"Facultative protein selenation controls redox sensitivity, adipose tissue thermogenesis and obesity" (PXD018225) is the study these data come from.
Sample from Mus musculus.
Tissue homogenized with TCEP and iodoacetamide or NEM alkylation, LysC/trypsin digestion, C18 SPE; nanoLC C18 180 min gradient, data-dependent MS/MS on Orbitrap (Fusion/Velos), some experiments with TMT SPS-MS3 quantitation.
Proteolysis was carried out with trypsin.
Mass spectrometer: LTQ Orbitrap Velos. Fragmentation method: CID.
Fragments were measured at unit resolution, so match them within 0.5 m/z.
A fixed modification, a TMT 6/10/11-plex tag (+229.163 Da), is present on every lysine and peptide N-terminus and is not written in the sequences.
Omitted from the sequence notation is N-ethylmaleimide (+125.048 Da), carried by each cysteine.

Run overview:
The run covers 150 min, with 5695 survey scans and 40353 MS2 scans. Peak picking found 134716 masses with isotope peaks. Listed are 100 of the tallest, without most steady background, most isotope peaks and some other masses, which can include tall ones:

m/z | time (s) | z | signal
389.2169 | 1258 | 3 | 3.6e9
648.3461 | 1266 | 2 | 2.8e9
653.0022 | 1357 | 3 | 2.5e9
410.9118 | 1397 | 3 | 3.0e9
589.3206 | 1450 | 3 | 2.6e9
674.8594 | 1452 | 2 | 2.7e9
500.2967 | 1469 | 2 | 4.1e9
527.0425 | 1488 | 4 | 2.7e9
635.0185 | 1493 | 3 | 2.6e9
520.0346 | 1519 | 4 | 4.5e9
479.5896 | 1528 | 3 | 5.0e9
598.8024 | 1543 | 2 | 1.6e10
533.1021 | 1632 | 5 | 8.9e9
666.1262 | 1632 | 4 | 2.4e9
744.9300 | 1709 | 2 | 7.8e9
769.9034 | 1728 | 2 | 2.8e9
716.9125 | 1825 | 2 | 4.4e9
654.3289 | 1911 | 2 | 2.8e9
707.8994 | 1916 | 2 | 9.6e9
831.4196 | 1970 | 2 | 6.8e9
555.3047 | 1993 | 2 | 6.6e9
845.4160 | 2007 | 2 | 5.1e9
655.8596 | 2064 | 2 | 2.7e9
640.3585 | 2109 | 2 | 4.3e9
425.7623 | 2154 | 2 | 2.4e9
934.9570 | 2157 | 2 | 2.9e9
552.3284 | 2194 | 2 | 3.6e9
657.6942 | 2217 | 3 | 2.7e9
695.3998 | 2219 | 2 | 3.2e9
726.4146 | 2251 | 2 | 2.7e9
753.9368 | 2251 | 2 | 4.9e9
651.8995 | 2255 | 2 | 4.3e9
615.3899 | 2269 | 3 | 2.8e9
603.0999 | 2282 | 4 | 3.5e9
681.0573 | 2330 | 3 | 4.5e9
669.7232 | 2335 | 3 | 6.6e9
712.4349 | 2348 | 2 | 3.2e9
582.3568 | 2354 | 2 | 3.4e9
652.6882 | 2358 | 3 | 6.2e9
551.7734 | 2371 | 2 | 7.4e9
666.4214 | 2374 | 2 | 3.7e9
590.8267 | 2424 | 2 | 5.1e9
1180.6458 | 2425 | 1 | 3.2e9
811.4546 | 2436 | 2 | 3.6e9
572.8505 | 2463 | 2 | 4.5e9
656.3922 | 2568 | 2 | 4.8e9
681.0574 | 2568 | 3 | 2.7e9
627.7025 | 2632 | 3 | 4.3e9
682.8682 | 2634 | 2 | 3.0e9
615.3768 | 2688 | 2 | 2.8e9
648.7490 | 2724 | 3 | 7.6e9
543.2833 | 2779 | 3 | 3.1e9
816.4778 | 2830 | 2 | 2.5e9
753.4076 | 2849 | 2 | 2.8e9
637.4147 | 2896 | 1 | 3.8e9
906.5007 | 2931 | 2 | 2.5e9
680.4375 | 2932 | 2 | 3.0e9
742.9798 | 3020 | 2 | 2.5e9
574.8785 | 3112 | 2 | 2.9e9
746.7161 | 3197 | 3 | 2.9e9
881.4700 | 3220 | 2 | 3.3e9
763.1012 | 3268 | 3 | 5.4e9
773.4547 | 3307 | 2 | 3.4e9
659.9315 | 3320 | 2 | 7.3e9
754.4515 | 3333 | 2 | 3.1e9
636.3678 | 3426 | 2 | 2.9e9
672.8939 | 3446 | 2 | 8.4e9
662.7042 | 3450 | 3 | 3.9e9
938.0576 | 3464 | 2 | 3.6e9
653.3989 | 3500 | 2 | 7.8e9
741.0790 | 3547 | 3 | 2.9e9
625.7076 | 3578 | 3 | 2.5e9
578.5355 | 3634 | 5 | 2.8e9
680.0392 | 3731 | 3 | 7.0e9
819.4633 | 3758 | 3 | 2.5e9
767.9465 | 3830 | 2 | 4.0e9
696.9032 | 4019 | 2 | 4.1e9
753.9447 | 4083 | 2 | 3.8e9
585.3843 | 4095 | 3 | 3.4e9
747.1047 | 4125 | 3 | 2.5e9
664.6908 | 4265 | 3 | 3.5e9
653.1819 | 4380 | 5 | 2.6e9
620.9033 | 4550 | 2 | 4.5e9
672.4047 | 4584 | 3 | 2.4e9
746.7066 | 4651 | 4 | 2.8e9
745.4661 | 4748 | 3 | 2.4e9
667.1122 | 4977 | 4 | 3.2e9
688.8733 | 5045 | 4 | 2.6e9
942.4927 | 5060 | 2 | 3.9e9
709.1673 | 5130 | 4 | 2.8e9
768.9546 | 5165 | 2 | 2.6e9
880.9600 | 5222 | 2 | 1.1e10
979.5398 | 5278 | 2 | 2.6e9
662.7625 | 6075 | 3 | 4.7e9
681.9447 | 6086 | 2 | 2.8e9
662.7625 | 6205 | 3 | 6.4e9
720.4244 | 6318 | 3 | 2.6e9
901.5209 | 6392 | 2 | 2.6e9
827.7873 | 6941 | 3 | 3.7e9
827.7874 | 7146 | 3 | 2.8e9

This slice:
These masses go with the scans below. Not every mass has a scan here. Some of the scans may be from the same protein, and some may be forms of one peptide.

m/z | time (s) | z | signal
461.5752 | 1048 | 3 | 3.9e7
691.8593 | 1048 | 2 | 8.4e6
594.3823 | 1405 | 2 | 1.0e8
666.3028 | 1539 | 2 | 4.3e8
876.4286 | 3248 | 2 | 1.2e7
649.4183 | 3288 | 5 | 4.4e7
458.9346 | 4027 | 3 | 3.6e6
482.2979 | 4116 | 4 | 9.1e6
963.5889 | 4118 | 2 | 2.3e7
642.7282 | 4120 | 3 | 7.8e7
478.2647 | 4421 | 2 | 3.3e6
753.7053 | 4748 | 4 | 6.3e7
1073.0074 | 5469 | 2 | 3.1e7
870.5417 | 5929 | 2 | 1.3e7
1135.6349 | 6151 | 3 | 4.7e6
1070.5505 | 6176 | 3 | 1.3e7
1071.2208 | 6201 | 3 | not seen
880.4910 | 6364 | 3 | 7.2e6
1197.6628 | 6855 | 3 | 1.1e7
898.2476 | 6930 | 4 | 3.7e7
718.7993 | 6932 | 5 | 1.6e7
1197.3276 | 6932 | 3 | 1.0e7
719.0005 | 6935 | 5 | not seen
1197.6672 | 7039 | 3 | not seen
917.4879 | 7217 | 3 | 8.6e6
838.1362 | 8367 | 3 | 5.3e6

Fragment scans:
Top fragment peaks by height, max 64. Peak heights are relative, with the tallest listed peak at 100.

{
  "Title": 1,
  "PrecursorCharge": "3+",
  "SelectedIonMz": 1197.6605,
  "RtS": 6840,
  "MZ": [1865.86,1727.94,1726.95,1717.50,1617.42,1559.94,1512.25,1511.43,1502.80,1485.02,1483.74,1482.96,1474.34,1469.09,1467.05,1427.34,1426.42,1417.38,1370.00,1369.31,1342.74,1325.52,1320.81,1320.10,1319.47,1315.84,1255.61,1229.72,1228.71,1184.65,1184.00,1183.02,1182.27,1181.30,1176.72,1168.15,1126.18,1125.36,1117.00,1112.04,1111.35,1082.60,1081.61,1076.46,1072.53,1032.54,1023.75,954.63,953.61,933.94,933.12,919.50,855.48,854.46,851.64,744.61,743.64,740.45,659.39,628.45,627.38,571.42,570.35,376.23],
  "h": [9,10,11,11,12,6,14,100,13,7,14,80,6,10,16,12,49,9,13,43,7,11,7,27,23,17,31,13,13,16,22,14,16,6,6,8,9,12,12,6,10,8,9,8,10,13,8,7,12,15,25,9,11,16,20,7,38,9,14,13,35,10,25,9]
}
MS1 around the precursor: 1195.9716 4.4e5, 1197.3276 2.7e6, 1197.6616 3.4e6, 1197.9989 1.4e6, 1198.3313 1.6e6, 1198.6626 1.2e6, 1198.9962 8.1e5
Likeliest peptide: EGQDVALKADSEYPTWLFQ[Deamidated]VNLGPPK (confidence 0.35)
Source protein: Large ribosomal subunit protein mL54 (Mrpl54, Q9CPW3), if the peptide is right
Assignments:
| m/z | ion |
|---|---|
| 376.23 | y1 |
| 570.35 | y3 |
| 571.42 | y3 iso1 |
| 627.38 | y4 |
| 628.45 | y4 iso1 |
| 659.39 | b4 |
| 740.45 | y5 |
| 743.64 | b10++ |
| 851.64 | b12++ |
| 854.46 | y6 |
| 855.48 | y6 iso1 |
| 933.12 | b13++ |
| 953.61 | y7 |
| 954.63 | y7 iso1 |
| 1111.35 | y17++ |
| 1125.36 | b16++ |
| 1229.72 | y9 |
| 1255.61 | b18++ |
| 1320.10 | b19++ |
| 1325.52 | y19++ |
| 1342.74 | y10 |
| 1369.31 | b20++ |
| 1417.38 | y21++ or b21-H2O++ |
| 1426.42 | b21++ |
| 1467.05 | y22++ |
| 1482.96 | b22++ |
| 1511.43 | b23++ |
| 1559.94 | b24++ |
| 1726.95 | y13 |
| 1727.94 | y13 iso1 |

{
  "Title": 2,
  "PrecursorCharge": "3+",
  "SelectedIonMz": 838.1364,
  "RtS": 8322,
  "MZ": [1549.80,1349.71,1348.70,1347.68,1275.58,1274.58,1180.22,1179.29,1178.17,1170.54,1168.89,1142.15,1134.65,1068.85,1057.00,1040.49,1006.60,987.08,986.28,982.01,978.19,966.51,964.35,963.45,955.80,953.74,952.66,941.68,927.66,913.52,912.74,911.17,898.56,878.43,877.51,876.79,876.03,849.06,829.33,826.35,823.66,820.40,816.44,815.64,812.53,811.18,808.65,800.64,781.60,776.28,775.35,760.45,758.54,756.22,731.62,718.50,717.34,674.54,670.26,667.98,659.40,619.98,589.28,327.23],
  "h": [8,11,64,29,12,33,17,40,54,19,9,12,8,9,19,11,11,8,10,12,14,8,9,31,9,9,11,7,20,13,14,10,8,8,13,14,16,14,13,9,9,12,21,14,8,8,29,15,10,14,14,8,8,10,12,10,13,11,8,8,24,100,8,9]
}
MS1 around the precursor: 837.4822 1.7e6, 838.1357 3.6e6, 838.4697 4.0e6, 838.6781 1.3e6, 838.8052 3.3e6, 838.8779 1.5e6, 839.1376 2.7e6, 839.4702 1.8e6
Likeliest peptide: GLGMEVFPVDFIYRPWK (confidence 0.99)
Source protein: CCR4-NOT transcription complex subunit 1 (Cnot1, Q6ZQ08)
Assignments:
| m/z | ion |
|---|---|
| 619.98 | y7++ |
| 659.40 | y3 |
| 717.34 | b5 |
| 775.35 | y10++ |
| 816.44 | b6 |
| 849.06 | y11++ |
| 898.56 | y12++ |
| 927.66 | b14++ |
| 963.45 | b7 |
| 964.35 | b7 iso1 |
| 1057.00 | y15++ |
| 1274.58 | b10 |
| 1275.58 | b10 iso1 |
| 1549.80 | y10 |

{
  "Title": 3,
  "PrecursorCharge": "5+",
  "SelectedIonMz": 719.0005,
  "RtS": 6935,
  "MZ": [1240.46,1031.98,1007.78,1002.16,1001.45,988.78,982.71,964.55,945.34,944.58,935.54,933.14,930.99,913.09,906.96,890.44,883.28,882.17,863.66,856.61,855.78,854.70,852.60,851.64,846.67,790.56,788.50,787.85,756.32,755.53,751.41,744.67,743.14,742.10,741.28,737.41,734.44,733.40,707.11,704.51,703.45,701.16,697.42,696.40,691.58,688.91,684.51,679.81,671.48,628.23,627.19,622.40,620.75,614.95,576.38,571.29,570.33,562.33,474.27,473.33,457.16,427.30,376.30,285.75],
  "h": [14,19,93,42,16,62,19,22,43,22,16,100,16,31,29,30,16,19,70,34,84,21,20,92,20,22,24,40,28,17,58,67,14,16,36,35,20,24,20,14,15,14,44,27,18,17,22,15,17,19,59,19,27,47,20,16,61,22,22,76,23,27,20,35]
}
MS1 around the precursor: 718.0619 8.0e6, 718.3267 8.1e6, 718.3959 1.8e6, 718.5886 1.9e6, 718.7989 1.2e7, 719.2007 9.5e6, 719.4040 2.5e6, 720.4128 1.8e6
Likeliest peptide: EGQDVALKADSEYPTWLFQVNLGPPK at M+1 (confidence 0.99)
Source protein: Large ribosomal subunit protein mL54 (Mrpl54, Q9CPW3)
Assignments:
| m/z | ion |
|---|---|
| 285.75 | y3++ |
| 376.30 | y1 |
| 473.33 | y2 |
| 474.27 | y2 iso1 |
| 570.33 | y3 |
| 571.29 | y3 iso1 |
| 614.95 | y9++ |
| 627.19 | y4 |
| 628.23 | y4 iso1 |
| 671.48 | y10++ |
| 851.64 | b12++ |
| 854.70 | y6 or y13-H2O++ |
| 863.66 | y13++ |
| 933.14 | b13++ |
| 935.54 | y7-H2O |
| 945.34 | y14++ |
| 1031.98 | b15++ |

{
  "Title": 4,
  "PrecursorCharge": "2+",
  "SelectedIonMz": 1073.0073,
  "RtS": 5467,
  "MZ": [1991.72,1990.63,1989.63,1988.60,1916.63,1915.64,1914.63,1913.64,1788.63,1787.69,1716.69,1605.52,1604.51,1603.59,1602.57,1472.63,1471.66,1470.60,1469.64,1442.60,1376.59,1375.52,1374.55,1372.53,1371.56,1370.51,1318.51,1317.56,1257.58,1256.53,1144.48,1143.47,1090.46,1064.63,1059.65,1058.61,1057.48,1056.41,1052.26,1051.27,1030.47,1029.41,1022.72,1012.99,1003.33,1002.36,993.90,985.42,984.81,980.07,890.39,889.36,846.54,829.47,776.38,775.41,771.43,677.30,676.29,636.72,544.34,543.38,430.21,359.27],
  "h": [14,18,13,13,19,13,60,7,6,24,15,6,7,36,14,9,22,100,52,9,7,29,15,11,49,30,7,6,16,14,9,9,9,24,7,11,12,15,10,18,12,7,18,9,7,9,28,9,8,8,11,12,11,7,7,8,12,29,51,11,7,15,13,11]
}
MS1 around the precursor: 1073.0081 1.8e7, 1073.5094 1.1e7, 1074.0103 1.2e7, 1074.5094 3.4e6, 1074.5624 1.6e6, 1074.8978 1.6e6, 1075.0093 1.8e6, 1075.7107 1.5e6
Likeliest peptide: EALCGCSLNVPTMDGR (confidence 0.99)
Source protein: DnaJ homolog subfamily B member 4 (Dnajb4, Q9D832)
Assignments:
| m/z | ion |
|---|---|
| 359.27 | b1 |
| 430.21 | b2 |
| 543.38 | b3 |
| 544.34 | b3 iso1 |
| 676.29 | y6 |
| 677.30 | y6 iso1 |
| 771.43 | b4 |
| 775.41 | y7 |
| 889.36 | y8 |
| 985.42 | y9-NH3 |
| 1002.36 | y9 |
| 1056.41 | b6 |
| 1057.48 | b6 iso1 |
| 1143.47 | b7 |
| 1256.53 | b8 |
| 1317.56 | y11 |
| 1370.51 | b9 |
| 1374.55 | y12 |
| 1469.64 | b10 |
| 1602.57 | y13 |
| 1913.64 | b14 |

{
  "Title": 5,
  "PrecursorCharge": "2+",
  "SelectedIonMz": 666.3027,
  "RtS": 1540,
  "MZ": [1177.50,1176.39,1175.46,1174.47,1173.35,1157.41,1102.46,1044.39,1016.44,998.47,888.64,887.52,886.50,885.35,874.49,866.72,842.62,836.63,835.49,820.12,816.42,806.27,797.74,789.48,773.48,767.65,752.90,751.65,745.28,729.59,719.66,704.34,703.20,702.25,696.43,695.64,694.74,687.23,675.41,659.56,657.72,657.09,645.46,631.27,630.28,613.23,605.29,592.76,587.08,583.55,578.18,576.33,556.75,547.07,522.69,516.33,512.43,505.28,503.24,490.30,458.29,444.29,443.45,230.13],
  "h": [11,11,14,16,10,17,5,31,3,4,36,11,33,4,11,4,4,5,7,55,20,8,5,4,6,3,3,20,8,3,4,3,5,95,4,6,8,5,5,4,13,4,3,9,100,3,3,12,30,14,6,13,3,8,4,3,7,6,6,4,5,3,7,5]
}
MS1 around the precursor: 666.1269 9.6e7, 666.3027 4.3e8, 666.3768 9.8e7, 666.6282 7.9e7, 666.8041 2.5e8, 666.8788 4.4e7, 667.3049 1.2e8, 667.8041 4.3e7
Likeliest peptide: CEDNCIR (confidence 0.99)
Source protein: Glutaryl-CoA dehydrogenase, mitochondrial (Gcdh, Q60759)
Assignments:
| m/z | ion |
|---|---|
| 458.29 | b1 |
| 516.33 | y3 |
| 587.08 | b2 |
| 613.23 | y4-NH3 |
| 630.28 | y4 |
| 631.27 | y4 iso1 |
| 702.25 | b3 |
| 703.20 | b3 iso1 |
| 745.28 | y5 |
| 816.42 | b4 |
| 874.49 | y6 |
| 1044.39 | b5 |
| 1157.41 | b6 |

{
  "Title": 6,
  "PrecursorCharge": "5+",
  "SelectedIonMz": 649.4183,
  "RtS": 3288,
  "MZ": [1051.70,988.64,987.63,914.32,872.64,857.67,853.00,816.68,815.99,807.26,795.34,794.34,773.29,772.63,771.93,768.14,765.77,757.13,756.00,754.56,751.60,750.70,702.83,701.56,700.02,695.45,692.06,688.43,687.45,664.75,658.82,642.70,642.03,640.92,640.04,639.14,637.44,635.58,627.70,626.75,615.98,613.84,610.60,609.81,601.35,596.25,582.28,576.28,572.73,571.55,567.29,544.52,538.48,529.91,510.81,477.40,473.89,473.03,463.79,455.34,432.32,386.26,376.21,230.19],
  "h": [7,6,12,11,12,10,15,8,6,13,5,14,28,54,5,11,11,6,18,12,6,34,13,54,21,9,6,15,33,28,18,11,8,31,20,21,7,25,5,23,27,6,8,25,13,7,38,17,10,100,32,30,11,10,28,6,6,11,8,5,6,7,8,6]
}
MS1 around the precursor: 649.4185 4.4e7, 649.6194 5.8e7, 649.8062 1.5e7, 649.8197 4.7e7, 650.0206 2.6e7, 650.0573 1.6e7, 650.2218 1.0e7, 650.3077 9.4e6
Likeliest peptide: KFEKPVLTLTEQPKPLTK (confidence 0.99)
Source protein: GATOR2 complex protein MIOS (Mios, Q8VE19)
Assignments:
| m/z | ion |
|---|---|
| 376.21 | y1 |
| 432.32 | b3++ |
| 477.40 | y2 |
| 538.48 | y10+++ |
| 571.55 | y6++ |
| 582.28 | b9+++ |
| 615.98 | b10+++ |
| 635.58 | y7++ |
| 687.45 | y4 |
| 688.43 | y4 iso1 |
| 700.02 | y8++ or b6-H2O++ |
| 701.56 | b12+++ |
| 750.70 | y9++ |
| 765.77 | b7++ |
| 794.34 | y15+++ |
| 807.26 | y10++ |
| 815.99 | b8++ |
| 853.00 | b14+++ |
| 857.67 | y11++ |
| 872.64 | b9++ |
| 914.32 | y12++ or b10-H2O++ |
| 987.63 | b11++ |
| 1051.70 | b12++ |

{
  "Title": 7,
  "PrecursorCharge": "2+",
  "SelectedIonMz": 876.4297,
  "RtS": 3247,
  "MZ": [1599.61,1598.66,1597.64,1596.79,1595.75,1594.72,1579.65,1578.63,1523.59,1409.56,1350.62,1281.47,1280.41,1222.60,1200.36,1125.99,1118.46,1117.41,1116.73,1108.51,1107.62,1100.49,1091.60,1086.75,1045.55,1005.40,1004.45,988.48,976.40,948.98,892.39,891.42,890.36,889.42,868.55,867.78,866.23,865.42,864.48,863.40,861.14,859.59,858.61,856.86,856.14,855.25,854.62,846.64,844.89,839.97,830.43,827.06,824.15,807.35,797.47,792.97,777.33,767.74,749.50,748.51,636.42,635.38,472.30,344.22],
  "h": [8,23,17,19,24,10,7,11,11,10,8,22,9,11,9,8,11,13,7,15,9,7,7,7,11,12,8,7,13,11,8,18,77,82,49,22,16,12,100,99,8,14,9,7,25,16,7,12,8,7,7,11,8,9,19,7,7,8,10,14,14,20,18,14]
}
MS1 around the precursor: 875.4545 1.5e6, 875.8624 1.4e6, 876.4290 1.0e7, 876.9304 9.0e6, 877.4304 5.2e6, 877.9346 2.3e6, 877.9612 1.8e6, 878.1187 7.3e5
Likeliest peptide: NQYIDLMNQCR (confidence 0.99)
Source protein: Protein FAM91A1 (Fam91a1, Q3UVG3)
Assignments:
| m/z | ion |
|---|---|
| 344.22 | b1 |
| 472.30 | b2 |
| 635.38 | b3 |
| 748.51 | b4 |
| 863.40 | b5 |
| 889.42 | y6 |
| 976.40 | b6 |
| 1004.45 | y7 |
| 1100.49 | y8-NH3 |
| 1107.62 | b7 |
| 1117.41 | y8 |
| 1118.46 | y8 iso1 |

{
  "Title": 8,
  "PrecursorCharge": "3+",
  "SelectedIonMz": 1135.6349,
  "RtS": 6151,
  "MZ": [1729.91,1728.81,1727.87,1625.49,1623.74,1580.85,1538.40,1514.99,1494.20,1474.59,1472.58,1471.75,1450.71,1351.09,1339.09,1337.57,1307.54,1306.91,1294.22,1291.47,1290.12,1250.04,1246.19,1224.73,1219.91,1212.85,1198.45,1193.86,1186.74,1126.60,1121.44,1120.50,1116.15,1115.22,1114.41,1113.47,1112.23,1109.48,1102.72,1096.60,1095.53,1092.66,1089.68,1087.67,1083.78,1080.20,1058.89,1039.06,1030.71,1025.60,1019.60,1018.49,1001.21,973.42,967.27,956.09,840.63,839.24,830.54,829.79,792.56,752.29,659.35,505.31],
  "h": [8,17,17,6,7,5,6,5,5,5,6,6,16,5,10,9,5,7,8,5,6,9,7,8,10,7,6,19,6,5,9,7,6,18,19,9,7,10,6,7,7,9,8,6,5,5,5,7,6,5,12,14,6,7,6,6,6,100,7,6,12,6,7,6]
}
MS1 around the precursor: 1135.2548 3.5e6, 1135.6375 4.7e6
Likeliest peptide: SSRPVFDWKDPLILEEQLTADEK at M+1 (confidence 0.90)
Source protein: Glutaryl-CoA dehydrogenase, mitochondrial (Gcdh, Q60759)
Assignments:
| m/z | ion |
|---|---|
| 505.31 | y2 |
| 792.56 | y5 |
| 839.24 | b10++ |
| 1018.49 | b7 |
| 1121.44 | b15++ |
| 1193.86 | y16++ |
| 1250.04 | b17++ |
| 1291.47 | y9 |
| 1306.91 | b18++ |
| 1450.71 | b21++ |
| 1514.99 | b22++ |
| 1727.87 | y13 |
| 1728.81 | y13 iso1 |

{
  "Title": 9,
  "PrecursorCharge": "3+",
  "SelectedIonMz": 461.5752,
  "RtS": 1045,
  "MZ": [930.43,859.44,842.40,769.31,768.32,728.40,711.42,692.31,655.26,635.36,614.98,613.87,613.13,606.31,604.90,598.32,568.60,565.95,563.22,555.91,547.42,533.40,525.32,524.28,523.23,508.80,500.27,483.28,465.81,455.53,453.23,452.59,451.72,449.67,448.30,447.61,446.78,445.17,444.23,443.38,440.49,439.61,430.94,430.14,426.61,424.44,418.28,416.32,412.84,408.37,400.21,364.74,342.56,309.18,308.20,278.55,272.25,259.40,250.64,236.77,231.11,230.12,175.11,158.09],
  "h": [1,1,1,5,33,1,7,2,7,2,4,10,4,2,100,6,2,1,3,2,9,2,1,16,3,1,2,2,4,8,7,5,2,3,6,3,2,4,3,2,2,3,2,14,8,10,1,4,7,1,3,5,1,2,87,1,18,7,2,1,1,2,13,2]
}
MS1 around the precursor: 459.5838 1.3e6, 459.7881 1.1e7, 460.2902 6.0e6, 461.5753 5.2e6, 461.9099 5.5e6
Likeliest peptide: RGGDLMAYDR (confidence 0.99)
Source protein: Heterogeneous nuclear ribonucleoprotein K (Hnrnpk, P61979)
Assignments:
| m/z | ion |
|---|---|
| 175.11 | y1 |
| 250.64 | b3++ |
| 272.25 | y2-H2O |
| 308.20 | b4++ |
| 364.74 | b5++ |
| 430.14 | b6++ |
| 453.23 | y3 |
| 455.53 | parent-H2O+++ |
| 465.81 | b7++ |
| 524.28 | y4 |
| 525.32 | y4 iso1 |
| 547.42 | b8++ |
| 598.32 | b4-NH3 |
| 604.90 | b9++ |
| 655.26 | y5 |
| 711.42 | b5-NH3 |
| 728.40 | b5 |
| 768.32 | y6 |
| 769.31 | y6 iso1 |
| 859.44 | b6 |

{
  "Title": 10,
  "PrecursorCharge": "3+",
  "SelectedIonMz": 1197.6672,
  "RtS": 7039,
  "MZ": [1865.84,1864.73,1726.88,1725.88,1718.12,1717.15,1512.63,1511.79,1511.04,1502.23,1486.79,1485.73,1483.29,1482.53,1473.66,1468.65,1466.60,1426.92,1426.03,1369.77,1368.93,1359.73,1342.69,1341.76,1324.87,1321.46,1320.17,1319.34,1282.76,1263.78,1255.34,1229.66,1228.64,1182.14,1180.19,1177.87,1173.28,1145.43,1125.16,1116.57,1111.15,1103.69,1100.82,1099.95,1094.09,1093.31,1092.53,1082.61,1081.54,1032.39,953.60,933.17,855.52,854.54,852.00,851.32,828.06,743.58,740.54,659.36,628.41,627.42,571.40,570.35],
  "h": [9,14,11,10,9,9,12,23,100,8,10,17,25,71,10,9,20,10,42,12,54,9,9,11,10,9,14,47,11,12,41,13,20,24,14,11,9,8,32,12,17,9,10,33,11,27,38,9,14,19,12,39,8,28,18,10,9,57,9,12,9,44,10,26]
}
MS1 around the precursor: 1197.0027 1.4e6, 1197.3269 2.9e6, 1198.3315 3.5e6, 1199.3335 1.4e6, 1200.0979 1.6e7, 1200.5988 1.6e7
Likeliest peptide: EGQDVALKADSEYPTWLFQVNLGPPK at M+1 (confidence 0.98)
Source protein: Large ribosomal subunit protein mL54 (Mrpl54, Q9CPW3)
Assignments:
| m/z | ion |
|---|---|
| 570.35 | y3 |
| 571.40 | y3 iso1 |
| 627.42 | y4 |
| 628.41 | y4 iso1 |
| 659.36 | b4 |
| 740.54 | y5 |
| 743.58 | b10++ |
| 851.32 | b12++ |
| 854.54 | y6 |
| 855.52 | y6 iso1 |
| 933.17 | b13++ |
| 953.60 | y7 |
| 1032.39 | b15++ |
| 1081.54 | y8 |
| 1082.61 | y8 iso1 |
| 1125.16 | b16++ |
| 1228.64 | y9 |
| 1229.66 | y9 iso1 |
| 1255.34 | b18++ |
| 1282.76 | b8-NH3 |
| 1319.34 | b19++ |
| 1324.87 | y19++ |
| 1341.76 | y10 |
| 1342.69 | y10 iso1 |
| 1359.73 | b20-H2O++ |
| 1368.93 | b20++ |
| 1426.03 | b21++ |
| 1466.60 | y22++ |
| 1482.53 | b22++ |
| 1485.73 | b10 |
| 1486.79 | b10 iso1 |
| 1511.04 | b23++ |
| 1725.88 | y13 |
| 1726.88 | y13 iso1 |
| 1864.73 | b13 |
| 1865.84 | b13 iso1 |

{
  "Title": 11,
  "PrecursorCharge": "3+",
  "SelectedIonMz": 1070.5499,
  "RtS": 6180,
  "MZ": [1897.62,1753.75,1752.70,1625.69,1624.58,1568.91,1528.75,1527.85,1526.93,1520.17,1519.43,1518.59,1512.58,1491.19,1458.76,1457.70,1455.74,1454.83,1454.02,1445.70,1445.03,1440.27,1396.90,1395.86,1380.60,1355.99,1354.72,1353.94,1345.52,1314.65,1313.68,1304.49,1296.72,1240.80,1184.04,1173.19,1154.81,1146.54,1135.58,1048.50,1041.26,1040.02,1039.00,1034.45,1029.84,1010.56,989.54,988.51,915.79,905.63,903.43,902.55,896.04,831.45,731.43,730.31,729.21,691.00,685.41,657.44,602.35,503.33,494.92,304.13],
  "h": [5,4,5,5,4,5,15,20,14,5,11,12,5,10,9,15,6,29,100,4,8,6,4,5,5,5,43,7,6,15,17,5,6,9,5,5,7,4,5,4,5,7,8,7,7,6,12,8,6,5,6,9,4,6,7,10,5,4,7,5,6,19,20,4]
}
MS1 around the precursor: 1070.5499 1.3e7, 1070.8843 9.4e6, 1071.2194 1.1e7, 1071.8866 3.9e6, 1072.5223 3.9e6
Likeliest peptide: TGDVQTASYCMLQGSPLDVLKDER (confidence 0.99)
Source protein: GATOR2 complex protein MIOS (Mios, Q8VE19)
Assignments:
| m/z | ion |
|---|---|
| 304.13 | y2 |
| 494.92 | y6++ |
| 503.33 | b3 |
| 602.35 | b4 |
| 657.44 | y9++ |
| 730.31 | b5 |
| 831.45 | b6 |
| 902.55 | b7 |
| 903.43 | b7 iso1 |
| 988.51 | y6 |
| 989.54 | b8 |
| 1240.80 | y19++ |
| 1296.72 | y9-NH3 |
| 1304.49 | y20++ |
| 1313.68 | y9 |
| 1314.65 | y9 iso1 |
| 1380.60 | b10 |
| 1440.27 | y23++ |
| 1454.02 | b22++ |
| 1457.70 | y11 |
| 1458.76 | y11 iso1 |
| 1518.59 | b23++ |
| 1624.58 | b12 |
| 1625.69 | b12 iso1 |
| 1752.70 | b13 |
| 1753.75 | b13 iso1 |

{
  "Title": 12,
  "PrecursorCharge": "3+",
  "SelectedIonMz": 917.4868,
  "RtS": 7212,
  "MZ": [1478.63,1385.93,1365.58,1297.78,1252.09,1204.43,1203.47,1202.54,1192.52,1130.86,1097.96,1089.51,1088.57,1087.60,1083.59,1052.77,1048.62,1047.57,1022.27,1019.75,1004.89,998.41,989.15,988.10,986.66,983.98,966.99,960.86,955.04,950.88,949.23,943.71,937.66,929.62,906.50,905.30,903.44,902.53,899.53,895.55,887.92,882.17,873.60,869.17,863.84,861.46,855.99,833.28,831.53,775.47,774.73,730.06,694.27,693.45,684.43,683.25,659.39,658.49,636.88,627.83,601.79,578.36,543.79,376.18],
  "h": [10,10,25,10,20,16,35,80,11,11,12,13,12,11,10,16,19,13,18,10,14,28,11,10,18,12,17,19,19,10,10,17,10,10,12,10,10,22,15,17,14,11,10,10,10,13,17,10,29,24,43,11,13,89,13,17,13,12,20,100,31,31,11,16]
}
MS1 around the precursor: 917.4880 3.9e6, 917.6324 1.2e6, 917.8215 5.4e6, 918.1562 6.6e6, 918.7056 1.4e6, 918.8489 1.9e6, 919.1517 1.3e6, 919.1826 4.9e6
Likeliest peptide: SINSVDGLASVLYPGCDTLDK (confidence 0.90)
Source protein: Fatty acid CoA ligase Acsl3 (Acsl3, Q9CZW4)
Assignments:
| m/z | ion |
|---|---|
| 376.18 | y1 |
| 578.36 | b10-H2O++ |
| 601.79 | y8++ |
| 627.83 | b11-H2O++ |
| 636.88 | b11++ |
| 683.25 | y9++ |
| 693.45 | b12++ |
| 774.73 | b13++ |
| 833.28 | y12++ |
| 902.53 | b7 |
| 903.44 | b7 iso1 |
| 998.41 | b8-NH3 |
| 1048.62 | y6 |
| 1088.57 | y7-NH3 |
| 1130.86 | b19++ |
| 1202.54 | y8 |
| 1203.47 | y8 iso1 |
| 1365.58 | y9 |
| 1385.93 | b12 |
| 1478.63 | y10 |

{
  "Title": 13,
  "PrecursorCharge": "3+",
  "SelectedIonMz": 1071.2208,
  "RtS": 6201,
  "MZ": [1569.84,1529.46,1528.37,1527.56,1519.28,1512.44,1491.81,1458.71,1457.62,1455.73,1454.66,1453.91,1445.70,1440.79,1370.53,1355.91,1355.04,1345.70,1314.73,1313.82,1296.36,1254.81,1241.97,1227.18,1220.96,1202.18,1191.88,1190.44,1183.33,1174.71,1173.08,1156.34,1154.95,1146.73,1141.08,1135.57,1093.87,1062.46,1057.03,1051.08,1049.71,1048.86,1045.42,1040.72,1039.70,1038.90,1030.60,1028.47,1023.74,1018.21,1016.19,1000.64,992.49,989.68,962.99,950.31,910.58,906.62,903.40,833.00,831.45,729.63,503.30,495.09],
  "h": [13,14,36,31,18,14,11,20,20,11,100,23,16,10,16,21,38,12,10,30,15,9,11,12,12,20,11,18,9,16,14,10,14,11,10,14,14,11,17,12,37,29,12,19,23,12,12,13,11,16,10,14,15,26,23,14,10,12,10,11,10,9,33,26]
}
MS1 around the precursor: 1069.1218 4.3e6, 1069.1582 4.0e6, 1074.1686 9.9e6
Likeliest peptide: TGDVQTASYCMLQGSPLDVLKDER at M+2 (confidence 0.50)
Source protein: GATOR2 complex protein MIOS (Mios, Q8VE19), if the peptide is right
Assignments:
| m/z | ion |
|---|---|
| 503.30 | b3 |
| 729.63 | y11++ |
| 831.45 | b6 |
| 903.40 | y21+++ |
| 989.68 | b8 |
| 1135.57 | b9-NH3 |
| 1154.95 | y17++ |
| 1190.44 | y18++ |
| 1313.82 | y9 |
| 1314.73 | y9 iso1 |
| 1453.91 | b22++ |

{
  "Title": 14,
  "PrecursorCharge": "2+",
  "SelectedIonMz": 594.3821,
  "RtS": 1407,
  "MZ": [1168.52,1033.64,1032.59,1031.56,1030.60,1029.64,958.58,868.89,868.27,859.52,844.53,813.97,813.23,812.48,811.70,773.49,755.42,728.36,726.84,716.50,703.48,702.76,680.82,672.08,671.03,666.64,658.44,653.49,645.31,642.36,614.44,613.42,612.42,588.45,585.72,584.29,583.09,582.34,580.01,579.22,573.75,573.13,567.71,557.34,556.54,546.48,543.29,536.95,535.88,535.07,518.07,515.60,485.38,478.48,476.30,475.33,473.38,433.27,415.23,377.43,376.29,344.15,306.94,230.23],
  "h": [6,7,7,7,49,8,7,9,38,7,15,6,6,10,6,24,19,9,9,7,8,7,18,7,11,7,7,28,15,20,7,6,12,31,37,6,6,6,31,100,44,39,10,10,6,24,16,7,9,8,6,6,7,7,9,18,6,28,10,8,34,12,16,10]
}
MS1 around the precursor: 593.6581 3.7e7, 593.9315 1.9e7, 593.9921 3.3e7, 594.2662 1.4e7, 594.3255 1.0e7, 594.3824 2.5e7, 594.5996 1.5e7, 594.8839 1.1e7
Likeliest peptide: NAGAVIGK (confidence 0.99)
Source protein: Heterogeneous nuclear ribonucleoprotein K (Hnrnpk, P61979)
Assignments:
| m/z | ion |
|---|---|
| 344.15 | b1 |
| 376.29 | y1 |
| 377.43 | y1 iso1 |
| 415.23 | b2 |
| 433.27 | y2 |
| 543.29 | b4 |
| 546.48 | y3 |
| 585.72 | parent-H2O++ |
| 614.44 | a5 |
| 642.36 | b5 |
| 645.31 | y4 |
| 716.50 | y5 |
| 755.42 | b6 |
| 773.49 | y6 |
| 812.48 | b7 |
| 844.53 | y7 |

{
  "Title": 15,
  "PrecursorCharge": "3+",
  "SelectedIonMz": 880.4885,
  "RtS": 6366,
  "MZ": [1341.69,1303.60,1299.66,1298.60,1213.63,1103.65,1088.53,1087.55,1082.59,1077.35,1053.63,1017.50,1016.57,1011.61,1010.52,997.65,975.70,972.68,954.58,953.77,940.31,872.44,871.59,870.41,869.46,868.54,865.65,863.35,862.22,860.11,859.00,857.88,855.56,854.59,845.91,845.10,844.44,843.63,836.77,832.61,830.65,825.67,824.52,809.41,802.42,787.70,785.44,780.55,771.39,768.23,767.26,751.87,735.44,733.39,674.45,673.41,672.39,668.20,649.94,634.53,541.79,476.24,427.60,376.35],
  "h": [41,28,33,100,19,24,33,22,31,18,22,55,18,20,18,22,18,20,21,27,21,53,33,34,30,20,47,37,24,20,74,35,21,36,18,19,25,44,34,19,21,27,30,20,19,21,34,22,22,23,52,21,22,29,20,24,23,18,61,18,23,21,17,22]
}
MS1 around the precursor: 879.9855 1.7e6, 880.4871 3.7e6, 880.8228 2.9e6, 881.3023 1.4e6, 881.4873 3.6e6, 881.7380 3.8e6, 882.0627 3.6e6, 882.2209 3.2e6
Likeliest peptide: NQTVLSPLMQPLAFHSLVMQR (confidence 0.99)
Source protein: AT-rich interactive domain-containing protein 5B (Arid5b, Q8BM75)
Assignments:
| m/z | ion |
|---|---|
| 649.94 | y11++ |
| 672.39 | b4 |
| 733.39 | y6 |
| 785.44 | b5 |
| 870.41 | y7 |
| 872.44 | b6 |
| 997.65 | b16++ |
| 1017.50 | y8 |
| 1082.59 | b8 |
| 1088.53 | y9 |
| 1103.65 | b18++ |
| 1213.63 | b9 |
| 1298.60 | y11 |
| 1299.66 | y11 iso1 |
| 1341.69 | b10 |

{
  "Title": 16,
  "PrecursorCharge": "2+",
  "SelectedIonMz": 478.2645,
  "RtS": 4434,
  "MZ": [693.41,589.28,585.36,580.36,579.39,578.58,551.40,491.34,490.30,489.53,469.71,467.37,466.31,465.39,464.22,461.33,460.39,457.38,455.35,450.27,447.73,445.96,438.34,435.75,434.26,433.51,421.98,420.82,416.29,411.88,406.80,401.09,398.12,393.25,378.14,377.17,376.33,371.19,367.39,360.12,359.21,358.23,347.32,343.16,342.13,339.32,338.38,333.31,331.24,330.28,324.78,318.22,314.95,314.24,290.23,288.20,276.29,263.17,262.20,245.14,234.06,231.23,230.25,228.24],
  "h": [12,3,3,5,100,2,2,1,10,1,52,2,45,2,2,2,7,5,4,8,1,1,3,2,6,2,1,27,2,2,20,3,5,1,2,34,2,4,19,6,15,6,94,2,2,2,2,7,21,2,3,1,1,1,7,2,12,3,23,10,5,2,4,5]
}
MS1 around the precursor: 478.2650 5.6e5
Likeliest peptide: none found

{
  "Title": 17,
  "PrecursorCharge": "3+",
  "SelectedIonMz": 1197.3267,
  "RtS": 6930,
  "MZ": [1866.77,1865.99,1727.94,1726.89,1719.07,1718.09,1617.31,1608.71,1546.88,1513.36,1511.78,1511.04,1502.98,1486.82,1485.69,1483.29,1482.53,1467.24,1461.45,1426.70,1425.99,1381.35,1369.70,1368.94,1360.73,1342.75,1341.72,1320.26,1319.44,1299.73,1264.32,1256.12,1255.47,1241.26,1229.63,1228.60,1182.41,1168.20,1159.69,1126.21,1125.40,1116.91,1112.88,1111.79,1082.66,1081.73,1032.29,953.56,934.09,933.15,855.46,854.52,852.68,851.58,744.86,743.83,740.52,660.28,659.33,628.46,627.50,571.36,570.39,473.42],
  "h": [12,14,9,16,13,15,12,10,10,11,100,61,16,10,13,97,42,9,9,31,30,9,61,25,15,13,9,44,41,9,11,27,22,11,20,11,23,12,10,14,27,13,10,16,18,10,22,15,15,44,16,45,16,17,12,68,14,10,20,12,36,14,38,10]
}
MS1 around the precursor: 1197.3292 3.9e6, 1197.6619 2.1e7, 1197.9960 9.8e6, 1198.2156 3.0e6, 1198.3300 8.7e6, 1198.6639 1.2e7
Likeliest peptide: EGQDVALKADSEYPTWLFQVNLGPPK (confidence 0.99)
Source protein: Large ribosomal subunit protein mL54 (Mrpl54, Q9CPW3)
Assignments:
| m/z | ion |
|---|---|
| 473.42 | y2 |
| 570.39 | y3 |
| 571.36 | y3 iso1 |
| 627.50 | y4 |
| 628.46 | y4 iso1 |
| 659.33 | b4 |
| 660.28 | b4 iso1 |
| 740.52 | y5 |
| 743.83 | b10++ |
| 851.58 | b12++ |
| 854.52 | y6 |
| 855.46 | y6 iso1 |
| 933.15 | b13++ |
| 953.56 | y7 |
| 1032.29 | b15++ |
| 1081.73 | y8 |
| 1125.40 | b16++ |
| 1228.60 | y9 |
| 1255.47 | b18++ |
| 1299.73 | b8 |
| 1319.44 | b19++ |
| 1341.72 | y10 |
| 1342.75 | a9 |
| 1368.94 | b20++ |
| 1381.35 | y20++ |
| 1425.99 | b21++ |
| 1482.53 | b22++ |
| 1485.69 | b10 |
| 1486.82 | b10 iso1 |
| 1511.04 | b23++ |

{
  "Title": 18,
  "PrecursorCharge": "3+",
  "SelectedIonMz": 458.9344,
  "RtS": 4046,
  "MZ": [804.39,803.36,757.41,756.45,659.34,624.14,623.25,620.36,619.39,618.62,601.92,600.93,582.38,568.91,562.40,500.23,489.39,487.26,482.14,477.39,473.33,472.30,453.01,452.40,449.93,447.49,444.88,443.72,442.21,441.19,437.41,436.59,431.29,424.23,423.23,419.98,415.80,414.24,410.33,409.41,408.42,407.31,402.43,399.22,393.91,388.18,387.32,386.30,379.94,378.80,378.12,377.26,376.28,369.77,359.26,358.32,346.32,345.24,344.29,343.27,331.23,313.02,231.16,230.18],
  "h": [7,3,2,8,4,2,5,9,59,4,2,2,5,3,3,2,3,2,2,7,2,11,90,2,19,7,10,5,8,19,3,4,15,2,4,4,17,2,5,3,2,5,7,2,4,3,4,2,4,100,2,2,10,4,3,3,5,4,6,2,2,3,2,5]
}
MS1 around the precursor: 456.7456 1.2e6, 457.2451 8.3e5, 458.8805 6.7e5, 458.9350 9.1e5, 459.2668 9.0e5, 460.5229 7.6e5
Likeliest peptide: not identified

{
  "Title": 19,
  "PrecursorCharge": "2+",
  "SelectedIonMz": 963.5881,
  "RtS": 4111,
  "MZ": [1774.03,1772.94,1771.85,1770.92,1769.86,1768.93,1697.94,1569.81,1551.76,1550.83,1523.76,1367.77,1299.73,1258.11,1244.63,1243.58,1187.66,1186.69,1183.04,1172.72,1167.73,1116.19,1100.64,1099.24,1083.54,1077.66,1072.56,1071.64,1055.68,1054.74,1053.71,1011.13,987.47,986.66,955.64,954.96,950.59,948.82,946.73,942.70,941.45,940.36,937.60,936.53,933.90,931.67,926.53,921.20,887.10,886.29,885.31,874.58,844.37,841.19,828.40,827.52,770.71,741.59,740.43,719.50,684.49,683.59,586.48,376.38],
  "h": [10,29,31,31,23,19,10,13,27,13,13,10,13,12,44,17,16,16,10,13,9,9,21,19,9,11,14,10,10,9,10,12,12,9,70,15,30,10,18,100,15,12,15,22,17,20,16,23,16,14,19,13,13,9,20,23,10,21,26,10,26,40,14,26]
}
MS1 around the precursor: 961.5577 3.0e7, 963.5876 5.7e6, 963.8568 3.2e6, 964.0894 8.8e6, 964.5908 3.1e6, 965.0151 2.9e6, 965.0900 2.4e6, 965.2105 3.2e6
Likeliest peptide: LREMLNISGPPLK (confidence 0.99)
Source protein: Cytosol aminopeptidase (Lap3, Q9CPY7)
Assignments:
| m/z | ion |
|---|---|
| 376.38 | y1 |
| 586.48 | y3 |
| 683.59 | y4 |
| 719.50 | b11++ |
| 740.43 | y5 |
| 827.52 | y6 |
| 844.37 | a5 |
| 940.36 | y7 |
| 986.66 | b6 |
| 1167.73 | y9 |
| 1186.69 | b8 |
| 1243.58 | b9 |
| 1550.83 | b12 |

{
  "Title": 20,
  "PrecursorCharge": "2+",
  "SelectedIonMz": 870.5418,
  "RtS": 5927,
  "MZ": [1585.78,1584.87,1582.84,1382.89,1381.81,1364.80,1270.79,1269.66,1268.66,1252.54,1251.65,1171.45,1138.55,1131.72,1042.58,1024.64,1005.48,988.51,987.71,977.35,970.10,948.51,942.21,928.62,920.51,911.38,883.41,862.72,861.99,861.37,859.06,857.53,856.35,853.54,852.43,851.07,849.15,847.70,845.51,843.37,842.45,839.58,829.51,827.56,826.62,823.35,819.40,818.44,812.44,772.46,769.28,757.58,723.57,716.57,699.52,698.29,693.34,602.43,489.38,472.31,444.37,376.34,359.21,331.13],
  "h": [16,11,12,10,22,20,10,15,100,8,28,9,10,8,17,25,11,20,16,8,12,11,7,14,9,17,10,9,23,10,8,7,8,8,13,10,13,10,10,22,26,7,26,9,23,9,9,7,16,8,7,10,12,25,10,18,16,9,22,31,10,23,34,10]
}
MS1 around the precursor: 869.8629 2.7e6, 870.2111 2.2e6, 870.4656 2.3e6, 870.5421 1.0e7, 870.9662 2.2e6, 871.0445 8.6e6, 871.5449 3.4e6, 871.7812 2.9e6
Likeliest peptide: ELPENVINILK (confidence 0.99)
Source protein: TBC domain-containing protein kinase-like protein (Tbck, Q8BM85)
Assignments:
| m/z | ion |
|---|---|
| 331.13 | a1 |
| 359.21 | b1 |
| 376.34 | y1 |
| 444.37 | a2 |
| 472.31 | b2 |
| 489.38 | y2 |
| 602.43 | y3 |
| 698.29 | b4 |
| 716.57 | y4 |
| 812.44 | b5 |
| 829.51 | y5 |
| 861.37 | parent-H2O++ |
| 911.38 | b6 |
| 928.62 | y6 |
| 1024.64 | b7 |
| 1042.58 | y7 |
| 1138.55 | b8 |
| 1251.65 | b9 |
| 1252.54 | b9 iso1 |
| 1268.66 | y9 |
| 1269.66 | y9 iso1 |
| 1364.80 | b10 |
| 1381.81 | y10 |
| 1382.89 | y10 iso1 |

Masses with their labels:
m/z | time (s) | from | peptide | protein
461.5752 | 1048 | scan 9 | RGGDLMAYDR | Hnrnpk
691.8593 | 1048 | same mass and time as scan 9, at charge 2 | RGGDLMAYDR | Hnrnpk
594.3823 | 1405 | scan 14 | NAGAVIGK | Hnrnpk
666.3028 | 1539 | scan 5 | CEDNCIR | Gcdh
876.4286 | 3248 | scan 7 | NQYIDLMNQCR | Fam91a1
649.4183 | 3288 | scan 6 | KFEKPVLTLTEQPKPLTK | Mios
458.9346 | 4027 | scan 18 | no label | -
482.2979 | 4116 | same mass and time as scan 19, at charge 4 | LREMLNISGPPLK | Lap3
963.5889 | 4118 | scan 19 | LREMLNISGPPLK | Lap3
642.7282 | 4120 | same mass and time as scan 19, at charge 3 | LREMLNISGPPLK | Lap3
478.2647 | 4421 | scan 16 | no label | -
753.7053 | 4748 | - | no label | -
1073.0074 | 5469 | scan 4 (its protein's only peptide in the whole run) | EALCGCSLNVPTMDGR | Dnajb4 (rests on one peptide)
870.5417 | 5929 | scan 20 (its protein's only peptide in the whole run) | ELPENVINILK | Tbck (rests on one peptide)
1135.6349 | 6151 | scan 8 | SSRPVFDWKDPLILEEQLTADEK at M+1 | Gcdh
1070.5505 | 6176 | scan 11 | TGDVQTASYCMLQGSPLDVLKDER | Mios
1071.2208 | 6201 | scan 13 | TGDVQTASYCMLQGSPLDVLKDER at M+2 (uncertain) | Mios, if the peptide is right
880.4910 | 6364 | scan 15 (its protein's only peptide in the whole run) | NQTVLSPLMQPLAFHSLVMQR | Arid5b (rests on one peptide)
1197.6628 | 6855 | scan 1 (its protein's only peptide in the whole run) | EGQDVALKADSEYPTWLFQ[Deamidated]VNLGPPK (only a guess) | Mrpl54, if the peptide is right (rests on one peptide)
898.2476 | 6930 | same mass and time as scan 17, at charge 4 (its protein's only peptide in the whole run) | EGQDVALKADSEYPTWLFQVNLGPPK | Mrpl54 (rests on one peptide)
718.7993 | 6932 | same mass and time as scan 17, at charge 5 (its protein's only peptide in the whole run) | EGQDVALKADSEYPTWLFQVNLGPPK | Mrpl54 (rests on one peptide)
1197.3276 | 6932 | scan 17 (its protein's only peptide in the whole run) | EGQDVALKADSEYPTWLFQVNLGPPK | Mrpl54 (rests on one peptide)
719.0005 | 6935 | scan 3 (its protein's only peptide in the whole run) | EGQDVALKADSEYPTWLFQVNLGPPK at M+1 | Mrpl54 (rests on one peptide)
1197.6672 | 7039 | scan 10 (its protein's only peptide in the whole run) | EGQDVALKADSEYPTWLFQVNLGPPK at M+1 | Mrpl54 (rests on one peptide)
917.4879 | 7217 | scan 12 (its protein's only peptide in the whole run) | SINSVDGLASVLYPGCDTLDK | Acsl3 (rests on one peptide)
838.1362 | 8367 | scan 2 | GLGMEVFPVDFIYRPWK | Cnot1

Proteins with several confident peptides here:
- Scans 5 and 8: 2 peptides of Glutaryl-CoA dehydrogenase, mitochondrial (Gcdh, Q60759). These scans cover residues 43-65 and 228-234 of its 438 residues.
- Scans 6 and 11: 2 peptides of GATOR2 complex protein MIOS (Mios, Q8VE19). These scans cover residues 255-272 and 669-692 of its 875 residues. Scan 13 may belong here too.
- Scans 9 and 14: 2 peptides of Heterogeneous nuclear ribonucleoprotein K (Hnrnpk, P61979). These scans cover residues 53-60 and 316-325 of its 463 residues.